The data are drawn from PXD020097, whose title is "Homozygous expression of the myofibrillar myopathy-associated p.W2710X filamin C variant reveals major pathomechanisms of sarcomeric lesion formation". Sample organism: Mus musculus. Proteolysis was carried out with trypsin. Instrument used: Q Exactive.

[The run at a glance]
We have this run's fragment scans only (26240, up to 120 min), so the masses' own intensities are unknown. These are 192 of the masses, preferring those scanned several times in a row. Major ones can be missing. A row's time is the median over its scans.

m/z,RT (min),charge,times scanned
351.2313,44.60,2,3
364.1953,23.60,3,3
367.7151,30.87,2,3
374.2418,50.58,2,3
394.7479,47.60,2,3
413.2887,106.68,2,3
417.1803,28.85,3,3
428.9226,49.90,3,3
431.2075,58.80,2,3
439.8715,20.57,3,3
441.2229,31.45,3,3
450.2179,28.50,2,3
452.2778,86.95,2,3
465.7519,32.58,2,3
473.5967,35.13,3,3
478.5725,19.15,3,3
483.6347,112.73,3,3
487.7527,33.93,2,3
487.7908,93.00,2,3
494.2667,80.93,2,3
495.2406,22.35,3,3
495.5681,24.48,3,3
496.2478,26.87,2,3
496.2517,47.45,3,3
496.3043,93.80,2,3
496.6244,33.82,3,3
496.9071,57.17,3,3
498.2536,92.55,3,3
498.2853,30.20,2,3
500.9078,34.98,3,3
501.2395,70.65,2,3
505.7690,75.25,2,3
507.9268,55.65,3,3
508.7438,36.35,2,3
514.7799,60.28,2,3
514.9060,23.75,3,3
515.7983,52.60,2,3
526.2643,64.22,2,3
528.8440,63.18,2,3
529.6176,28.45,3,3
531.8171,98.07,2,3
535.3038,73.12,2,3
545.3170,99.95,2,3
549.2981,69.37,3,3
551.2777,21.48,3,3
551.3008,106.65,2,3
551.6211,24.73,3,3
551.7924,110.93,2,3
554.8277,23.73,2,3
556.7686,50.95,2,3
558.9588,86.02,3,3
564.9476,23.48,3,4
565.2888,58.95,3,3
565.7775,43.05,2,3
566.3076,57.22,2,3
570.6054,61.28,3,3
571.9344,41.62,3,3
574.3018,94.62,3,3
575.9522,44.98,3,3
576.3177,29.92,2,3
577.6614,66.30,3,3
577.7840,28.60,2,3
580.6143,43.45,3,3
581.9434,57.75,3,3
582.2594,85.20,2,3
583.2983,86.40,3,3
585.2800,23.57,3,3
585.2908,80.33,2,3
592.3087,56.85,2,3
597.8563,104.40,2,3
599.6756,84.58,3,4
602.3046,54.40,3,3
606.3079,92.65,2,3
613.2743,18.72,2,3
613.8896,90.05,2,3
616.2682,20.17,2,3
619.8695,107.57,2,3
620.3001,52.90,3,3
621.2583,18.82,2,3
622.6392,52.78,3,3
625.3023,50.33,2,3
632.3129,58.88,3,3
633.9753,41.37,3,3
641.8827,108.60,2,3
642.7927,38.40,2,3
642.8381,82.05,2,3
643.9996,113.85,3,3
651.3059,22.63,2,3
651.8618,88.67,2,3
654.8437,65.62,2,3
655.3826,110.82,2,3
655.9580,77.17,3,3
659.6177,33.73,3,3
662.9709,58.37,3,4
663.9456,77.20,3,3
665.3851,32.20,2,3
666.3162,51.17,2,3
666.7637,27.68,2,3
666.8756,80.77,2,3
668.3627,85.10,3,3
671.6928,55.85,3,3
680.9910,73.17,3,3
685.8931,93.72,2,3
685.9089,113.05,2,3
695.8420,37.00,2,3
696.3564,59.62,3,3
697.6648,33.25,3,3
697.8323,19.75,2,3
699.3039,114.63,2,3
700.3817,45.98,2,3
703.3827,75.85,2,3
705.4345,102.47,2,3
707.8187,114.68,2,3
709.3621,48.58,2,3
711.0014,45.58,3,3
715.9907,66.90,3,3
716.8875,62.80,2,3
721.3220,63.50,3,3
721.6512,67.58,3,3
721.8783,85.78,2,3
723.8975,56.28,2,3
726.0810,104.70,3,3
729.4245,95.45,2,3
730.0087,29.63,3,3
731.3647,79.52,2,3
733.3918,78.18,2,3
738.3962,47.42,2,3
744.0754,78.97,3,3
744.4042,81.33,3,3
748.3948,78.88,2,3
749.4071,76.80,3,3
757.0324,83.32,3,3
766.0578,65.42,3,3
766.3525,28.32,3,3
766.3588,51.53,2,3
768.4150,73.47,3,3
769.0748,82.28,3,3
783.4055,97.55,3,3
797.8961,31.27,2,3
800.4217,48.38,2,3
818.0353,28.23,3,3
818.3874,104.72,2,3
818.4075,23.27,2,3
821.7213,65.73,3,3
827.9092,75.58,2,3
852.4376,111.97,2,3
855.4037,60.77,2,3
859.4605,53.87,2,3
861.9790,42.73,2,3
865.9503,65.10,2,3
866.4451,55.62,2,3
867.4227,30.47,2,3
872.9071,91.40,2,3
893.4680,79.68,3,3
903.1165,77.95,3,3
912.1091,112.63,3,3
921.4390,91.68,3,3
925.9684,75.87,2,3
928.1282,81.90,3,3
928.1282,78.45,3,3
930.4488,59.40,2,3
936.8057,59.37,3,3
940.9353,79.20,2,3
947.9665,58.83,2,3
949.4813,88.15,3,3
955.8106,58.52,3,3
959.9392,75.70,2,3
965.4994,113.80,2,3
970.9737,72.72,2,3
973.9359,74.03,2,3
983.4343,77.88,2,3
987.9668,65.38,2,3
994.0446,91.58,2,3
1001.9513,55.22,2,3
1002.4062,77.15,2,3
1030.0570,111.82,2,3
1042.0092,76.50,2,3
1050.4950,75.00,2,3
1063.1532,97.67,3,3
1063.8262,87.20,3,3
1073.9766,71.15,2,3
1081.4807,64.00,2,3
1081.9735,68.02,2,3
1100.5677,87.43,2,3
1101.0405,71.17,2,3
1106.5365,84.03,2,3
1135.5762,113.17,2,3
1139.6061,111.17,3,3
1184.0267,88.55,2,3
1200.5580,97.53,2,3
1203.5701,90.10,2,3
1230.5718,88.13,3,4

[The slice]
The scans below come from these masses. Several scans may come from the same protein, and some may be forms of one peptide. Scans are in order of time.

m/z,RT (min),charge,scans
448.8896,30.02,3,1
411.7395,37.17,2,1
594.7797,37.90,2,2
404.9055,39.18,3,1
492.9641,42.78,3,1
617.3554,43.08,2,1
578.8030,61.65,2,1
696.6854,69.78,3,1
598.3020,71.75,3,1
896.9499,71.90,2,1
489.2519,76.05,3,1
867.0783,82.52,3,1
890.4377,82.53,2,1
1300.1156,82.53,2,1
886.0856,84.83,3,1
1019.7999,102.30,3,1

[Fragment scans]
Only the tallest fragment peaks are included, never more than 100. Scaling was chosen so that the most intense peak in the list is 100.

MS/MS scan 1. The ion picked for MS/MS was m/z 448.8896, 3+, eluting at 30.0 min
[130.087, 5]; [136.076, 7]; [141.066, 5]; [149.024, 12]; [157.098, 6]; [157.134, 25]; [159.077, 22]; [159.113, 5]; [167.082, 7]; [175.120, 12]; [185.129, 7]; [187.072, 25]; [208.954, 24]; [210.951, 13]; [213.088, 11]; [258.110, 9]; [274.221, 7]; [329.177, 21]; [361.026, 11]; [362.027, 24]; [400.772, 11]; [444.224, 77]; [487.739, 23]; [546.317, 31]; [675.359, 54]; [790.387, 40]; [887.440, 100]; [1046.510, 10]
Best match: IADASPDEGWKR (confident, 99%)
From: Titin (Ttn, A2ASS6)
Annotated peaks: 141.066 = int. AS-H2O, 157.134 = a(2)+, 159.077 = int. AS, 175.120 = y(1)+, 185.129 = b(2)+, 187.072 = int. AD, 213.088 = int. PD, 258.110 = int. ADA, 329.177 = y(5)-H2O++, 444.224 = y(7)++, 487.739 = y(8)++, 546.317 = y(4)+, 675.359 = y(5)+, 790.387 = y(6)+, 887.440 = y(7)+

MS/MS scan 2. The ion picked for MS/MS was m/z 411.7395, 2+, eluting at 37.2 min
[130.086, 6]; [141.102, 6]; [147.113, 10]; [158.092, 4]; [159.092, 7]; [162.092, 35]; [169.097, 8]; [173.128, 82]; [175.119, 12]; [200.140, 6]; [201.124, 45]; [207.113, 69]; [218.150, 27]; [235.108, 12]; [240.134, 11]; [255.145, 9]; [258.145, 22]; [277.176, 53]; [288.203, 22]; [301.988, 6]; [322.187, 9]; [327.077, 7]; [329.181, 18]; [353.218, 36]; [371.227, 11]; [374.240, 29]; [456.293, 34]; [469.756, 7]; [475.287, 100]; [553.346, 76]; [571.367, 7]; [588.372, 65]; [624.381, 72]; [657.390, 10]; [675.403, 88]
Best match: FSLTK[Formyl]AK (fairly confident, 90%)
From: Titin (Ttn, A2ASS6)
Annotated peaks: 130.086 = y(1)-NH3+, 147.113 = y(1)+, 200.140 = y(2)-H2O+, 201.124 = y(2)-NH3+, 207.113 = a(2)+, 218.150 = y(2)+, 235.108 = b(2)+, 240.134 = int. TK[Formyl]-H2O, 258.145 = int. TK[Formyl], 329.181 = int. TK[Formyl]A, 353.218 = int. LTK[Formyl]-H2O, 371.227 = int. LTK[Formyl], 374.240 = y(3)+, 475.287 = y(4)+, 588.372 = y(5)+, 657.390 = y(6)-H2O+, 675.403 = y(6)+

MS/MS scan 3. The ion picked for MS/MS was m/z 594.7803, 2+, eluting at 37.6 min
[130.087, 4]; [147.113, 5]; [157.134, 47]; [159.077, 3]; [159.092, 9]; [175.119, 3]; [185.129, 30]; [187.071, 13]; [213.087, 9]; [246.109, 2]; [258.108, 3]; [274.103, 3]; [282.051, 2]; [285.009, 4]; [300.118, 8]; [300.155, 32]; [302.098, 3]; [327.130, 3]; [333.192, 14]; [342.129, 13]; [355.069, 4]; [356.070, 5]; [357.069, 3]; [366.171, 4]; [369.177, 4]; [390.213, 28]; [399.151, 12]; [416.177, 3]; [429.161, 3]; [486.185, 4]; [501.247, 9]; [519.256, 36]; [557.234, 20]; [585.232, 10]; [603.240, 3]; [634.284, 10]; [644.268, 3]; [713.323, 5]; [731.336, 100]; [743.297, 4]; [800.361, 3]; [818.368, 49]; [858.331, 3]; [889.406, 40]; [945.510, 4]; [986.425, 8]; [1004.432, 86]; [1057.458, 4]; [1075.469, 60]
Compared with scan 1, this peptide measures about 156.10 Da lighter. Shared peaks include scan 1's b(2)+. Moved by the same mass, divided by the ion's charge: that scan's y(4)+ to 390.213 (y(3)+ here), y(5)+ to 519.256 (y(4)+ here), y(6)+ to 634.284 (y(5)+ here), y(7)+ to 731.336 (y(6)+ here), y(7)++ to 366.171 (y(6)++ here).
Best match: IADASPDEGWK (confident, 99%)
From: Titin (Ttn, A2ASS6)
Annotated peaks: 130.087 = y(1)-NH3+, 147.113 = y(1)+, 157.134 = a(2)+, 159.077 = int. AS, 159.092 = immonium W, 185.129 = b(2)+, 187.071 = int. AD, 213.087 = int. PD, 258.108 = int. ADA, 274.103 = int. DAS, 300.118 = int. SPD, 300.155 = b(3)+, 302.098 = int. DEG, 333.192 = y(2)+, 342.129 = int. PDE, 366.171 = y(6)++, 390.213 = y(3)+, 399.151 = int. PDEG, 429.161 = int. SPDE, 501.247 = y(4)-H2O+, 519.256 = y(4)+, 585.232 = int. PDEGW, 634.284 = y(5)+, 713.323 = y(6)-H2O+, 731.336 = y(6)+, 800.361 = y(7)-H2O+, 818.368 = y(7)+, 889.406 = y(8)+, 986.425 = y(9)-H2O+, 1004.432 = y(9)+, 1057.458 = y(10)-H2O+, 1075.469 = y(10)+

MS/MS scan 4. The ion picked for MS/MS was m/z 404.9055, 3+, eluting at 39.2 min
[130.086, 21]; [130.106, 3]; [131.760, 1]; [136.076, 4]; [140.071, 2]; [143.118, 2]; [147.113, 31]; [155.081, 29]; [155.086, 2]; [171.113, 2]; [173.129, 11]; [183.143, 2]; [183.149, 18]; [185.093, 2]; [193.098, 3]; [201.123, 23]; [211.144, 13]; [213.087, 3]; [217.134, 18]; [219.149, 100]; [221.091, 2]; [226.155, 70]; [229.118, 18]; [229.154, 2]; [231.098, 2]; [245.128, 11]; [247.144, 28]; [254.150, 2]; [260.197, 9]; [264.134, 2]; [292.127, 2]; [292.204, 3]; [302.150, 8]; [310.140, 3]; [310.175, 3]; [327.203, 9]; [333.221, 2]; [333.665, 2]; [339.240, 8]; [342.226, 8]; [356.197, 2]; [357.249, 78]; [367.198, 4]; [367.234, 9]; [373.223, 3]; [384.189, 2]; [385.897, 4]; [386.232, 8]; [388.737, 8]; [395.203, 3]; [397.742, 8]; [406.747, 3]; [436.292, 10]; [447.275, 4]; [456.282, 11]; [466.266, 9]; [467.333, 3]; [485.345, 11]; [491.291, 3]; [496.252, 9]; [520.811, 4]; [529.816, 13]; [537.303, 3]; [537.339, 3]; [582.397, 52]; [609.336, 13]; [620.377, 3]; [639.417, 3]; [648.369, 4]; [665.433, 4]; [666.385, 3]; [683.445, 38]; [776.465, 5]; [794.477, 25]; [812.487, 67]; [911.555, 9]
Best match: GPFVETPKPIK (confident, 99%)
From: Titin (Ttn, A2ASS6)
Annotated peaks: 130.086 = y(1)-NH3+, 147.113 = y(1)+, 155.081 = b(2)+, 183.149 = int. PI-CO, 201.123 = int. VE-CO, 211.144 = int. PI, 213.087 = int. ET-H2O, 217.134 = int. PF-CO, 219.149 = int. FV-CO, 226.155 = int. PK, 229.118 = int. VE, 231.098 = int. ET, 245.128 = int. PF, 247.144 = int. FV, 260.197 = y(2)+, 302.150 = b(3)+, 327.203 = int. TPK, 333.221 = y(6)-H2O++, 339.240 = y(3)-H2O+, 342.226 = y(6)++, 357.249 = y(3)+, 385.897 = y(10)+++, 397.742 = y(7)-H2O++, 406.747 = y(7)++, 436.292 = int. PKPI, 447.275 = y(8)-H2O++, 456.282 = y(8)++, 467.333 = y(4)-H2O+, 485.345 = y(4)+, 520.811 = y(9)-H2O++, 529.816 = y(9)++, 582.397 = y(5)+, 665.433 = y(6)-H2O+, 683.445 = y(6)+, 794.477 = y(7)-H2O+, 812.487 = y(7)+, 911.555 = y(8)+

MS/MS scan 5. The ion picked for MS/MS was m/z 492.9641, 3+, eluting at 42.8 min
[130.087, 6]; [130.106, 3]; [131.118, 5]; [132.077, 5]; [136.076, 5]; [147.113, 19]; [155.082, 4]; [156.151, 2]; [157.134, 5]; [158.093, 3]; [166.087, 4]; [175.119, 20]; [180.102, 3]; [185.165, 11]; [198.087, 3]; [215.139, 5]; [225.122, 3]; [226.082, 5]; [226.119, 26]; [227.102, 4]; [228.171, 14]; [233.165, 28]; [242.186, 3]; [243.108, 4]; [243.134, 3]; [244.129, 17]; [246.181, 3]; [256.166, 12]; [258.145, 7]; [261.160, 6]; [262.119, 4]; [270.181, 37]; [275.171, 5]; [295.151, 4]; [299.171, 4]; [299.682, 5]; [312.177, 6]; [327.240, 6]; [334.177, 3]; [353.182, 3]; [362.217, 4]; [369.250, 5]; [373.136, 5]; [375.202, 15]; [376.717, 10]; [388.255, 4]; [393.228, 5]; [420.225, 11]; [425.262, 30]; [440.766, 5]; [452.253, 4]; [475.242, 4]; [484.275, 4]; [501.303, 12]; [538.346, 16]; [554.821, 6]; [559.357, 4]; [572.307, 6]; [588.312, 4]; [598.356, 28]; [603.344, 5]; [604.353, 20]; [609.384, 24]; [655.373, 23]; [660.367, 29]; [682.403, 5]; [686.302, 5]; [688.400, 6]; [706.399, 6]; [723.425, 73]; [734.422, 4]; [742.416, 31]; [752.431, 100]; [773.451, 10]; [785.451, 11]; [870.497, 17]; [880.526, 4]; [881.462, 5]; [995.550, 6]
Best match: LK[Formyl]VLDKPGPPASVK (fairly confident, 90%)
From: Titin (Ttn, A2ASS6)
Annotated peaks: 130.087 = y(1)-NH3+, 147.113 = y(1)+, 228.171 = y(2)-H2O+, 242.186 = a(2)+, 246.181 = y(2)+, 258.145 = int. ASV, 270.181 = b(2)+, 299.682 = y(6)++, 353.182 = int. PPAS, 369.250 = b(3)+, 376.717 = y(8)++, 420.225 = int. PGPPA, 440.766 = y(9)++, 452.253 = int. PPASV, 484.275 = y(5)-NH3+, 501.303 = y(5)+, 554.821 = y(11)++, 598.356 = y(6)+, 604.353 = y(12)++, 655.373 = y(7)+, 682.403 = y(13)++, 734.422 = y(8)-H2O+, 752.431 = y(8)+, 880.526 = y(9)+, 995.550 = y(10)+

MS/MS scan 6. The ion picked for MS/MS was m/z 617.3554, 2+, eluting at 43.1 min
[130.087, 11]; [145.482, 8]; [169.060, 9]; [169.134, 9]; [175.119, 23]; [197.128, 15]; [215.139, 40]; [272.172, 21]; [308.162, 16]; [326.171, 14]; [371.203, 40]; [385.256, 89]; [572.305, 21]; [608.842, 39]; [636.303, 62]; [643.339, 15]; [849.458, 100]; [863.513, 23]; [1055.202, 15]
Best match: RVDLIHDLPR (fairly confident, 90%)
From: Titin (Ttn, A2ASS6)
Annotated peaks: 175.119 = y(1)+, 272.172 = y(2)+, 326.171 = int. DLP, 371.203 = b(3)+, 385.256 = y(3)+, 608.842 = p-NH3++, 849.458 = b(7)+, 863.513 = y(7)+

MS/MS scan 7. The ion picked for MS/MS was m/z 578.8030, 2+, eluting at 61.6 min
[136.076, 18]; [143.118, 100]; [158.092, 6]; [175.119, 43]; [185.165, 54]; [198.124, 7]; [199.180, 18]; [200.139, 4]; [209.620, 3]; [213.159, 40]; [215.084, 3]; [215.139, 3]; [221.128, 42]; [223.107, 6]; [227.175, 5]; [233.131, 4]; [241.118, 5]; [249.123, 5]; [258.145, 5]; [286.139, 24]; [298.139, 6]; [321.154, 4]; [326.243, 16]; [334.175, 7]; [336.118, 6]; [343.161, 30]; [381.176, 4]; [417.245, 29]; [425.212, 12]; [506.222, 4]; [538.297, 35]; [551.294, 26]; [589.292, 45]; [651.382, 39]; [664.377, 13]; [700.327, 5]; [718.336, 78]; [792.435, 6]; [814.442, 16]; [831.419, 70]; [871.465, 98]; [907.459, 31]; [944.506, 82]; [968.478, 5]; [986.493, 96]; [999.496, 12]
Best match: [Carbamidomethyl]-IDGYIISYR (fairly confident, 85%)
From: Titin (Ttn, A2ASS6)
Annotated peaks: 136.076 = immonium Y, 143.118 = a(1)+, 158.092 = y(1)-NH3+, 175.119 = y(1)+, 199.180 = int. II-CO, 227.175 = int. II, 258.145 = a(2)+, 286.139 = b(2)+, 321.154 = y(2)-NH3+, 334.175 = int. GYI, 336.118 = int. DGY, 343.161 = b(3)+, 425.212 = y(3)+, 506.222 = b(4)+, 538.297 = y(4)+, 651.382 = y(5)+, 814.442 = y(6)+, 871.465 = y(7)+, 968.478 = y(8)-H2O+, 986.493 = y(8)+

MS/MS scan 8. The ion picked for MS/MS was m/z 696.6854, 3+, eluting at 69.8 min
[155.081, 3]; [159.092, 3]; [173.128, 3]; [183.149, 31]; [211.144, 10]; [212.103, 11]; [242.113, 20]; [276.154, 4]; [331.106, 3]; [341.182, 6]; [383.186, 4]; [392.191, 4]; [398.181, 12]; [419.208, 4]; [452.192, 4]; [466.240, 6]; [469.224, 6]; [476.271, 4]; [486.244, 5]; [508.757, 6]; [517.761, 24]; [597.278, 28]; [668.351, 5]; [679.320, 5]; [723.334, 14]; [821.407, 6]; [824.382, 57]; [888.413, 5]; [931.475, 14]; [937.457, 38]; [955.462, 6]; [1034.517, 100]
Best match: PNWAQVSATVPITSC[Carbamidomethyl]TVEK (confident, 99%)
From: Titin (Ttn, A2ASS6)
Annotated peaks: 159.092 = immonium W, 183.149 = int. PI-CO, 211.144 = int. PI, 212.103 = b(2)+, 276.154 = y(2)+, 398.181 = b(3)+, 452.192 = b(4)-NH3+, 469.224 = b(4)+, 476.271 = y(4)+, 508.757 = y(9)-H2O++, 517.761 = y(9)++, 597.278 = b(5)+, 679.320 = b(6)-NH3+, 723.334 = y(6)+, 824.382 = y(7)+, 937.457 = y(8)+, 955.462 = b(9)+, 1034.517 = y(9)+

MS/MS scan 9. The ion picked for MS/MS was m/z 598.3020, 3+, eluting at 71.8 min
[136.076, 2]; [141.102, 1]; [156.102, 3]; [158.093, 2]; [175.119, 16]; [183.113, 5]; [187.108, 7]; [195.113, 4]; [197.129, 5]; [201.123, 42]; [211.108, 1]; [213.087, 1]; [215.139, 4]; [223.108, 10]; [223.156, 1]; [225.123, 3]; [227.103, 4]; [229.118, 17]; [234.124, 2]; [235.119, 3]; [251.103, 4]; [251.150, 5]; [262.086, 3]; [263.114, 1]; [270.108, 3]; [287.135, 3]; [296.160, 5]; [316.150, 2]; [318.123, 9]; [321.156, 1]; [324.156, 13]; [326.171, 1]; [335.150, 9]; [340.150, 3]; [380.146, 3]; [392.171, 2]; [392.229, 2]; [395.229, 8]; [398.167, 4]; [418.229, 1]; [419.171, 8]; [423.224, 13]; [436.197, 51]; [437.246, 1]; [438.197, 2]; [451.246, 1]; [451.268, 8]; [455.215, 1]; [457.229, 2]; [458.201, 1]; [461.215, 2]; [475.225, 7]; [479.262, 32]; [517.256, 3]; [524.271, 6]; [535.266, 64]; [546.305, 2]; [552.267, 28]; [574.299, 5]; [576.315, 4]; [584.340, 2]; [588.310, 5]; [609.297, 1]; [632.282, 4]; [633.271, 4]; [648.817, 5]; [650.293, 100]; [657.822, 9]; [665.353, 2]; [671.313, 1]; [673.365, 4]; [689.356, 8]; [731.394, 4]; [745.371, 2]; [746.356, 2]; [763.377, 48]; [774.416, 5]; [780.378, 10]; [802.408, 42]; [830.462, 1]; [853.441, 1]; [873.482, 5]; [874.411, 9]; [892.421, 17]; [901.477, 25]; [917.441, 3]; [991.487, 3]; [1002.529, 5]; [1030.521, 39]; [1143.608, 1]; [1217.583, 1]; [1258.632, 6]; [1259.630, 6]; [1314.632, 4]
Best match: DILHPPEVELDVTC[Carbamidomethyl]R (confident, 99%)
From: Titin (Ttn, A2ASS6)
Annotated peaks: 158.093 = y(1)-NH3+, 175.119 = y(1)+, 195.113 = int. PP, 201.123 = a(2)+, 211.108 = b(2)-H2O+, 223.156 = int. LH-CO, 227.103 = int. PE, 229.118 = b(2)+, 235.119 = int. HP, 251.150 = int. LH, 262.086 = int. TC[Carbamidomethyl], 316.150 = int. DVT, 318.123 = y(2)-NH3+, 324.156 = int. PPE, 326.171 = int. PEV, 335.150 = y(2)+, 419.171 = y(3)-NH3+, 423.224 = int. PPEV, 436.197 = y(3)+, 438.197 = y(7)-NH3++, 451.246 = b(8)++, 451.268 = a(4)+, 455.215 = int. PEVE, 457.229 = int. VELD, 461.215 = int. HPPE, 479.262 = b(4)+, 517.256 = y(4)-H2O+, 535.266 = y(4)+, 552.267 = int. PPEVE, 576.315 = b(5)+, 609.297 = y(10)++, 632.282 = y(5)-H2O+, 633.271 = y(5)-NH3+, 648.817 = y(11)-H2O++, 650.293 = y(5)+, 657.822 = y(11)++, 665.353 = int. PPEVEL, 673.365 = b(6)+, 745.371 = y(6)-H2O+, 746.356 = y(6)-NH3+, 763.377 = y(6)+, 774.416 = a(7)+, 802.408 = b(7)+, 873.482 = a(8)+, 874.411 = y(7)-H2O+, 892.421 = y(7)+, 901.477 = b(8)+, 991.487 = y(8)+, 1002.529 = a(9)+, 1030.521 = b(9)+, 1143.608 = b(10)+, 1217.583 = y(10)+, 1258.632 = b(11)+, 1259.630 = b(11)+ 13C, 1314.632 = y(11)+

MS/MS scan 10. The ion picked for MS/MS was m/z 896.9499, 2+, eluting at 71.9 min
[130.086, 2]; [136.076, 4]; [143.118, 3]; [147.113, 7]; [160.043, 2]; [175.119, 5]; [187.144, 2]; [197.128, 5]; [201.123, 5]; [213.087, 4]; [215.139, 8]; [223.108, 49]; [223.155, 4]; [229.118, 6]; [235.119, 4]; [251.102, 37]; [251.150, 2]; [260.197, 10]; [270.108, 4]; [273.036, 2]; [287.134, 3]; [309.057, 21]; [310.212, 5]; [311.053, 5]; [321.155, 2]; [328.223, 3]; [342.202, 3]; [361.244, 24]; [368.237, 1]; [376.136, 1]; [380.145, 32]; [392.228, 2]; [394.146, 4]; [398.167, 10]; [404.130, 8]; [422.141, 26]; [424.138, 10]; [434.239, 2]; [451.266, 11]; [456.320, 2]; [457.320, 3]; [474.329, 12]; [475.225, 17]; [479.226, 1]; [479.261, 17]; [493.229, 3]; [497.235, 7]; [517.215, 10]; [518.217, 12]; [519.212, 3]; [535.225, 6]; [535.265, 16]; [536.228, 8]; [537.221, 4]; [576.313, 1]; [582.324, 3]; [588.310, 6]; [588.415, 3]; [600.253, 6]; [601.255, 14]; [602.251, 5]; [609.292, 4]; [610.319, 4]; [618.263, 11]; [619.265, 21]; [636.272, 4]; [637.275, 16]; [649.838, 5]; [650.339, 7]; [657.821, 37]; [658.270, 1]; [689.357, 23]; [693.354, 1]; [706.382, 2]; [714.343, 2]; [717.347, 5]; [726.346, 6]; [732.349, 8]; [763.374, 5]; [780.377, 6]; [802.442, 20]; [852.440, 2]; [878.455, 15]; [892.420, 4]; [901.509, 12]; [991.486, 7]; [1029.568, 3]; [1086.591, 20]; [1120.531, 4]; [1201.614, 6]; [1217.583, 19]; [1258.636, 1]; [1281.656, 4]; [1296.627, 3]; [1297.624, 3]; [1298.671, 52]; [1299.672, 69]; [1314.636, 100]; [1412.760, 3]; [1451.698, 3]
Same neutral mass as scan 9, at another charge and at about the same time. The peaks in common include that scan's y(4)+, y(6)+, y(7)+, y(8)+, y(10)+, y(10)++, y(11)+ and y(11)++.
Best match: DILHPPEVELDVTC[Carbamidomethyl]R (confident, 99%)
From: Titin (Ttn, A2ASS6)
Annotated peaks: 175.119 = y(1)+, 201.123 = a(2)+, 229.118 = b(2)+, 342.202 = b(3)+, 451.266 = a(4)+, 479.261 = b(4)+, 535.265 = y(4)+, 576.313 = b(5)+, 609.292 = y(10)++, 657.821 = y(11)++, 717.347 = y(12)-H2O++, 726.346 = y(12)++, 763.374 = y(6)+, 892.420 = y(7)+, 991.486 = y(8)+, 1120.531 = y(9)+, 1217.583 = y(10)+, 1258.636 = b(11)+, 1296.627 = y(11)-H2O+, 1297.624 = y(11)-H2O+ 13C, 1314.636 = y(11)+, 1451.698 = y(12)+

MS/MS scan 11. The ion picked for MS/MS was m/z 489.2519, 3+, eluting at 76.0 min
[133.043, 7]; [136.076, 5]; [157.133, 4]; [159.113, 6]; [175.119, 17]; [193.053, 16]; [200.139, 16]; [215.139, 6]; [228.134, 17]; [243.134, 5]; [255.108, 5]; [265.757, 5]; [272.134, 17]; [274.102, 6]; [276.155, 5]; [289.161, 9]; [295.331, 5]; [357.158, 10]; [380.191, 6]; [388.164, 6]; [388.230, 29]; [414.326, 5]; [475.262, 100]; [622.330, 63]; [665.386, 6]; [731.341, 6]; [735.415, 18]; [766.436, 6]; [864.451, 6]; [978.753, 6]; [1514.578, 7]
Best match: NLC[Carbamidomethyl]TLELFSVNR (confident, 99%)
From: Titin (Ttn, A2ASS6)
Annotated peaks: 133.043 = immonium C(cam), 175.119 = y(1)+, 200.139 = a(2)+, 215.139 = int. TL, 228.134 = b(2)+, 243.134 = int. LE, 272.134 = y(2)-NH3+, 289.161 = y(2)+, 388.164 = b(3)+, 388.230 = y(3)+, 475.262 = y(4)+, 622.330 = y(5)+, 731.341 = b(6)+, 735.415 = y(6)+, 864.451 = y(7)+

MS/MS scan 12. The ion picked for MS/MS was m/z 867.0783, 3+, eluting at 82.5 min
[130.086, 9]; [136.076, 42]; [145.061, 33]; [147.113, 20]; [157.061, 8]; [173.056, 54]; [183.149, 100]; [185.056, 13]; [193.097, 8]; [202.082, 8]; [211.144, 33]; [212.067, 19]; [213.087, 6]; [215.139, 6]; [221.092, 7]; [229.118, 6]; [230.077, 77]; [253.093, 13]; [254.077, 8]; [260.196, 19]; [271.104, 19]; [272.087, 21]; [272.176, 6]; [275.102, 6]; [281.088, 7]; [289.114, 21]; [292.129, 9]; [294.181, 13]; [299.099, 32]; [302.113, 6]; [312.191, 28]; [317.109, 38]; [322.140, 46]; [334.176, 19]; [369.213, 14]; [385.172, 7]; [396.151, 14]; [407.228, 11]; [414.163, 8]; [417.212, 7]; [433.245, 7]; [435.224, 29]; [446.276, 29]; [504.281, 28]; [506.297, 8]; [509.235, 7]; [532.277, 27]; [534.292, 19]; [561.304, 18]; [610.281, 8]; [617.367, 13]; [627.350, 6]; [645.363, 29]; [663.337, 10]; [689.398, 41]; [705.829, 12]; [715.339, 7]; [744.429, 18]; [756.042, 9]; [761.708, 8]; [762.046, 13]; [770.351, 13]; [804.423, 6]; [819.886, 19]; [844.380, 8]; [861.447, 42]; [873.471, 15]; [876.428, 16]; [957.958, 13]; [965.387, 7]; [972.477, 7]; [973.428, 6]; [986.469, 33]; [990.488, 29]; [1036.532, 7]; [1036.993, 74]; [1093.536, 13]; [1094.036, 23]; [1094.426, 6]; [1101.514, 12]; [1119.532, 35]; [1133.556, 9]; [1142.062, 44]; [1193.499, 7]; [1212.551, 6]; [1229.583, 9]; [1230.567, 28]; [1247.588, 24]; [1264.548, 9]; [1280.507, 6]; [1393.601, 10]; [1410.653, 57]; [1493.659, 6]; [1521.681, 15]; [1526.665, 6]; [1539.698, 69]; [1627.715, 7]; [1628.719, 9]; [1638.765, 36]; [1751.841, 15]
Best match: DGGSPITGYLVEYQEEGDKDWIK (confident, 99%)
From: Titin (Ttn, A2ASS6)
Annotated peaks: 130.086 = y(1)-NH3+, 136.076 = immonium Y, 145.061 = a(2)+, 147.113 = y(1)+, 173.056 = b(2)+, 183.149 = int. PI-CO, 193.097 = int. GY-CO, 202.082 = a(3)+, 211.144 = int. PI, 212.067 = b(3)-H2O+, 215.139 = int. IT, 221.092 = int. GY, 229.118 = int. VE, 230.077 = b(3)+, 260.196 = y(2)+, 289.114 = a(4)+, 292.129 = int. YQ, 294.181 = int. PIT-H2O, 299.099 = b(4)-H2O+, 302.113 = int. DW, 312.191 = int. PIT, 317.109 = b(4)+, 322.140 = int. TGY, 334.176 = int. GYL, 369.213 = int. PITG, 396.151 = b(5)-H2O+, 414.163 = b(5)+, 433.245 = int. GYLV, 435.224 = int. ITGY, 446.276 = y(3)+, 509.235 = b(6)-H2O+, 532.277 = int. PITGY, 561.304 = y(4)+, 610.281 = b(7)-H2O+, 645.363 = int. PITGYL, 689.398 = y(5)+, 705.829 = y(11)++, 770.351 = y(12)++, 804.423 = y(6)+, 819.886 = y(13)++, 861.447 = y(7)+, 876.428 = y(14)++, 957.958 = y(15)++, 972.477 = y(8)-H2O+, 986.469 = y(16)++, 990.488 = y(8)+, 1036.993 = y(17)++, 1093.536 = y(18)++, 1094.036 = y(18)++ 13C, 1101.514 = y(9)-H2O+, 1119.532 = y(9)+, 1133.556 = y(19)-NH3++, 1142.062 = y(19)++, 1229.583 = y(10)-H2O+, 1230.567 = y(10)-NH3+, 1247.588 = y(10)+, 1410.653 = y(11)+, 1521.681 = y(12)-H2O+, 1539.698 = y(12)+, 1638.765 = y(13)+, 1751.841 = y(14)+

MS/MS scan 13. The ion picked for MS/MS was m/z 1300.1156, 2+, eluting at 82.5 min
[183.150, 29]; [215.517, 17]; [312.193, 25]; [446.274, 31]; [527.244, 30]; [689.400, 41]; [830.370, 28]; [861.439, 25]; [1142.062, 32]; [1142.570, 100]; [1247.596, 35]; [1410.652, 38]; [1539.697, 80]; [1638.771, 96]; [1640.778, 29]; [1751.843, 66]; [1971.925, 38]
Same neutral mass as scan 12, at another charge and at about the same time. The peaks in common include scan 12's y(5)+, y(7)+, y(10)+, y(11)+, y(12)+, y(13)+, y(14)+ and y(19)++.
Best match: DGGSPITGYLVEYQEEGDKDWIK (confident, 99%)
From: Titin (Ttn, A2ASS6)
Annotated peaks: 312.193 = int. PIT, 446.274 = y(3)+, 527.244 = b(6)+, 689.400 = y(5)+, 830.370 = b(9)-H2O+, 861.439 = y(7)+, 1142.062 = y(19)++, 1247.596 = y(10)+, 1410.652 = y(11)+, 1539.697 = y(12)+, 1638.771 = y(13)+, 1751.843 = y(14)+, 1971.925 = y(16)+

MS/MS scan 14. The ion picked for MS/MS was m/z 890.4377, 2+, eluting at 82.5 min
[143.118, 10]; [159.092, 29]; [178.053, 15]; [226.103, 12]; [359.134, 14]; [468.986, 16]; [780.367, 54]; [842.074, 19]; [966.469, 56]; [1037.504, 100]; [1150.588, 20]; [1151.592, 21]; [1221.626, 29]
Best match: GDWVTALASVTK[Formyl]TSC[Carbamidomethyl]R (doubtful, 35%)
From: Titin (Ttn, A2ASS6), if the peptide is right
Annotated peaks: 159.092 = immonium W, 359.134 = b(3)+, 780.367 = y(6)+, 966.469 = y(8)+, 1037.504 = y(9)+, 1150.588 = y(10)+, 1151.592 = y(10)+ 13C, 1221.626 = y(11)+

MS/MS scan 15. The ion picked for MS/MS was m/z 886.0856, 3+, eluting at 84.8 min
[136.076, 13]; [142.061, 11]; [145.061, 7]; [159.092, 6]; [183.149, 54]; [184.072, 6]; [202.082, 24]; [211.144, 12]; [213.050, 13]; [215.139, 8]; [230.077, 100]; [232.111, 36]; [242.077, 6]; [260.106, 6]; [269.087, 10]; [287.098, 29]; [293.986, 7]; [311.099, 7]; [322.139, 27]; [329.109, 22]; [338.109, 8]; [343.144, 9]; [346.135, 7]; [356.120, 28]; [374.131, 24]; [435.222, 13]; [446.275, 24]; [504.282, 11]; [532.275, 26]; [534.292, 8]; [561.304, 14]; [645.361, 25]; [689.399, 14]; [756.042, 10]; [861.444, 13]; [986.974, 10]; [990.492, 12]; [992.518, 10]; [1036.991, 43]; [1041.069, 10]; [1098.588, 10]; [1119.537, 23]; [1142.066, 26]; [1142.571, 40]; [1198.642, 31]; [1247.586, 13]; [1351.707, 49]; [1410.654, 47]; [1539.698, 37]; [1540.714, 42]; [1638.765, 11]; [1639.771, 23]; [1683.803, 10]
Compared with scan 13, this peptide measures about 57.02 Da heavier. The peaks in common include that scan's y(3)+, y(5)+, y(7)+, y(10)+, y(11)+, y(12)+, y(13)+ and y(19)++.
Best match: [Carbamidomethyl]-DGGSPITGYLVEYQEEGDKDWIK (leaning, 65%); alternatively D[Carbamidomethyl]GGSPITGYLVEYQEEGDKDWIK (doubtful, 5%)
From: Titin (Ttn, A2ASS6), if the peptide is right
Annotated peaks (top candidate): 136.076 = immonium Y, 145.061 = a(1)+, 159.092 = immonium W, 183.149 = int. PI-CO, 202.082 = a(2)+, 211.144 = int. PI, 215.139 = int. IT, 230.077 = b(2)+, 269.087 = b(3)-H2O+, 287.098 = b(3)+, 322.139 = int. TGY, 346.135 = a(4)+, 356.120 = b(4)-H2O+, 374.131 = b(4)+, 435.222 = int. ITGY, 446.275 = y(3)+, 532.275 = int. PITGY, 561.304 = y(4)+, 645.361 = int. PITGYL, 689.399 = y(5)+, 861.444 = y(7)+, 990.492 = y(8)+, 1036.991 = y(17)++, 1119.537 = y(9)+, 1142.066 = y(19)++, 1142.571 = y(19)++ 13C, 1247.586 = y(10)+, 1410.654 = y(11)+, 1539.698 = y(12)+, 1540.714 = y(12)+ 13C, 1638.765 = y(13)+

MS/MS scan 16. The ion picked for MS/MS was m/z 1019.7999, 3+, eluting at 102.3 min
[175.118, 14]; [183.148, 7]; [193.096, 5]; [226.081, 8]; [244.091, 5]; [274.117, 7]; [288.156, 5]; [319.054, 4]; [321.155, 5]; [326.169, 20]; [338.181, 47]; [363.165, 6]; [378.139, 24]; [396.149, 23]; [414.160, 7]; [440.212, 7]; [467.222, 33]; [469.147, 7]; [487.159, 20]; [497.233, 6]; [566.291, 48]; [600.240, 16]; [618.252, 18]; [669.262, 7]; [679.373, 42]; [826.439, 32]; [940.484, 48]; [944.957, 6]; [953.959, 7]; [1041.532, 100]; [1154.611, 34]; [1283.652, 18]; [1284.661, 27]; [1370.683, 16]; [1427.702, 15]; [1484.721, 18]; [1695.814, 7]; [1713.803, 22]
Best match: ENC[Carbamidomethyl]TISWENPLDNGGSEITNFIVEYR (confident, 99%)
From: Titin (Ttn, A2ASS6)
Annotated peaks: 175.118 = y(1)+, 226.081 = b(2)-H2O+, 244.091 = b(2)+, 274.117 = int. SW, 321.155 = y(2)-NH3+, 326.169 = int. PLD, 338.181 = y(2)+, 363.165 = int. TNF, 440.212 = int. NPLD, 467.222 = y(3)+, 487.159 = b(4)-H2O+, 497.233 = int. PLDNG, 566.291 = y(4)+, 600.240 = b(5)-H2O+, 618.252 = b(5)+, 679.373 = y(5)+, 826.439 = y(6)+, 940.484 = y(7)+, 953.959 = y(17)-NH3++, 1041.532 = y(8)+, 1154.611 = y(9)+, 1283.652 = y(10)+, 1284.661 = y(10)+ 13C, 1370.683 = y(11)+, 1427.702 = y(12)+, 1484.721 = y(13)+, 1713.803 = y(15)+

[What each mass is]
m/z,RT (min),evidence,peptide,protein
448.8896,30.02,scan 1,IADASPDEGWKR,Ttn
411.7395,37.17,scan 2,FSLTK[Formyl]AK,Ttn
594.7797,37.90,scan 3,IADASPDEGWK,Ttn
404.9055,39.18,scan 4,GPFVETPKPIK,Ttn
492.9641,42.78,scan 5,LK[Formyl]VLDKPGPPASVK,Ttn
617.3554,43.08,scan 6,RVDLIHDLPR,Ttn
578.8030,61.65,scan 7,[Carbamidomethyl]-IDGYIISYR,Ttn
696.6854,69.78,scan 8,PNWAQVSATVPITSC[Carbamidomethyl]TVEK,Ttn
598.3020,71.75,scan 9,DILHPPEVELDVTC[Carbamidomethyl]R,Ttn
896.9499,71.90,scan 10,DILHPPEVELDVTC[Carbamidomethyl]R,Ttn
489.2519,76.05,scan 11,NLC[Carbamidomethyl]TLELFSVNR,Ttn
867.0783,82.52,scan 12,DGGSPITGYLVEYQEEGDKDWIK,Ttn
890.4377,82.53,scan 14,GDWVTALASVTK[Formyl]TSC[Carbamidomethyl]R (only a guess),"Ttn, if the peptide is right"
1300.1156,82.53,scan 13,DGGSPITGYLVEYQEEGDKDWIK,Ttn
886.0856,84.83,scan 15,[Carbamidomethyl]-DGGSPITGYLVEYQEEGDKDWIK (uncertain),"Ttn, if the peptide is right"
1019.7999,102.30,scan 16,ENC[Carbamidomethyl]TISWENPLDNGGSEITNFIVEYR,Ttn

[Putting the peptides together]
- Scans 1, 2, 3, 4, 5, 6, 7, 8, 9, 10, 11, 12, 13 and 16: 12 peptides of Titin (Ttn, A2ASS6). These scans cover residues 19181-19191, 19225-19247, 19690-19704, 19743-19752, 19805-19830, 20050-20056, 20328-20339, 20619-20627, 21138-21149, 21172-21185 and 21222-21240 of its 35213 residues. Scans 14 and 15 may belong here too.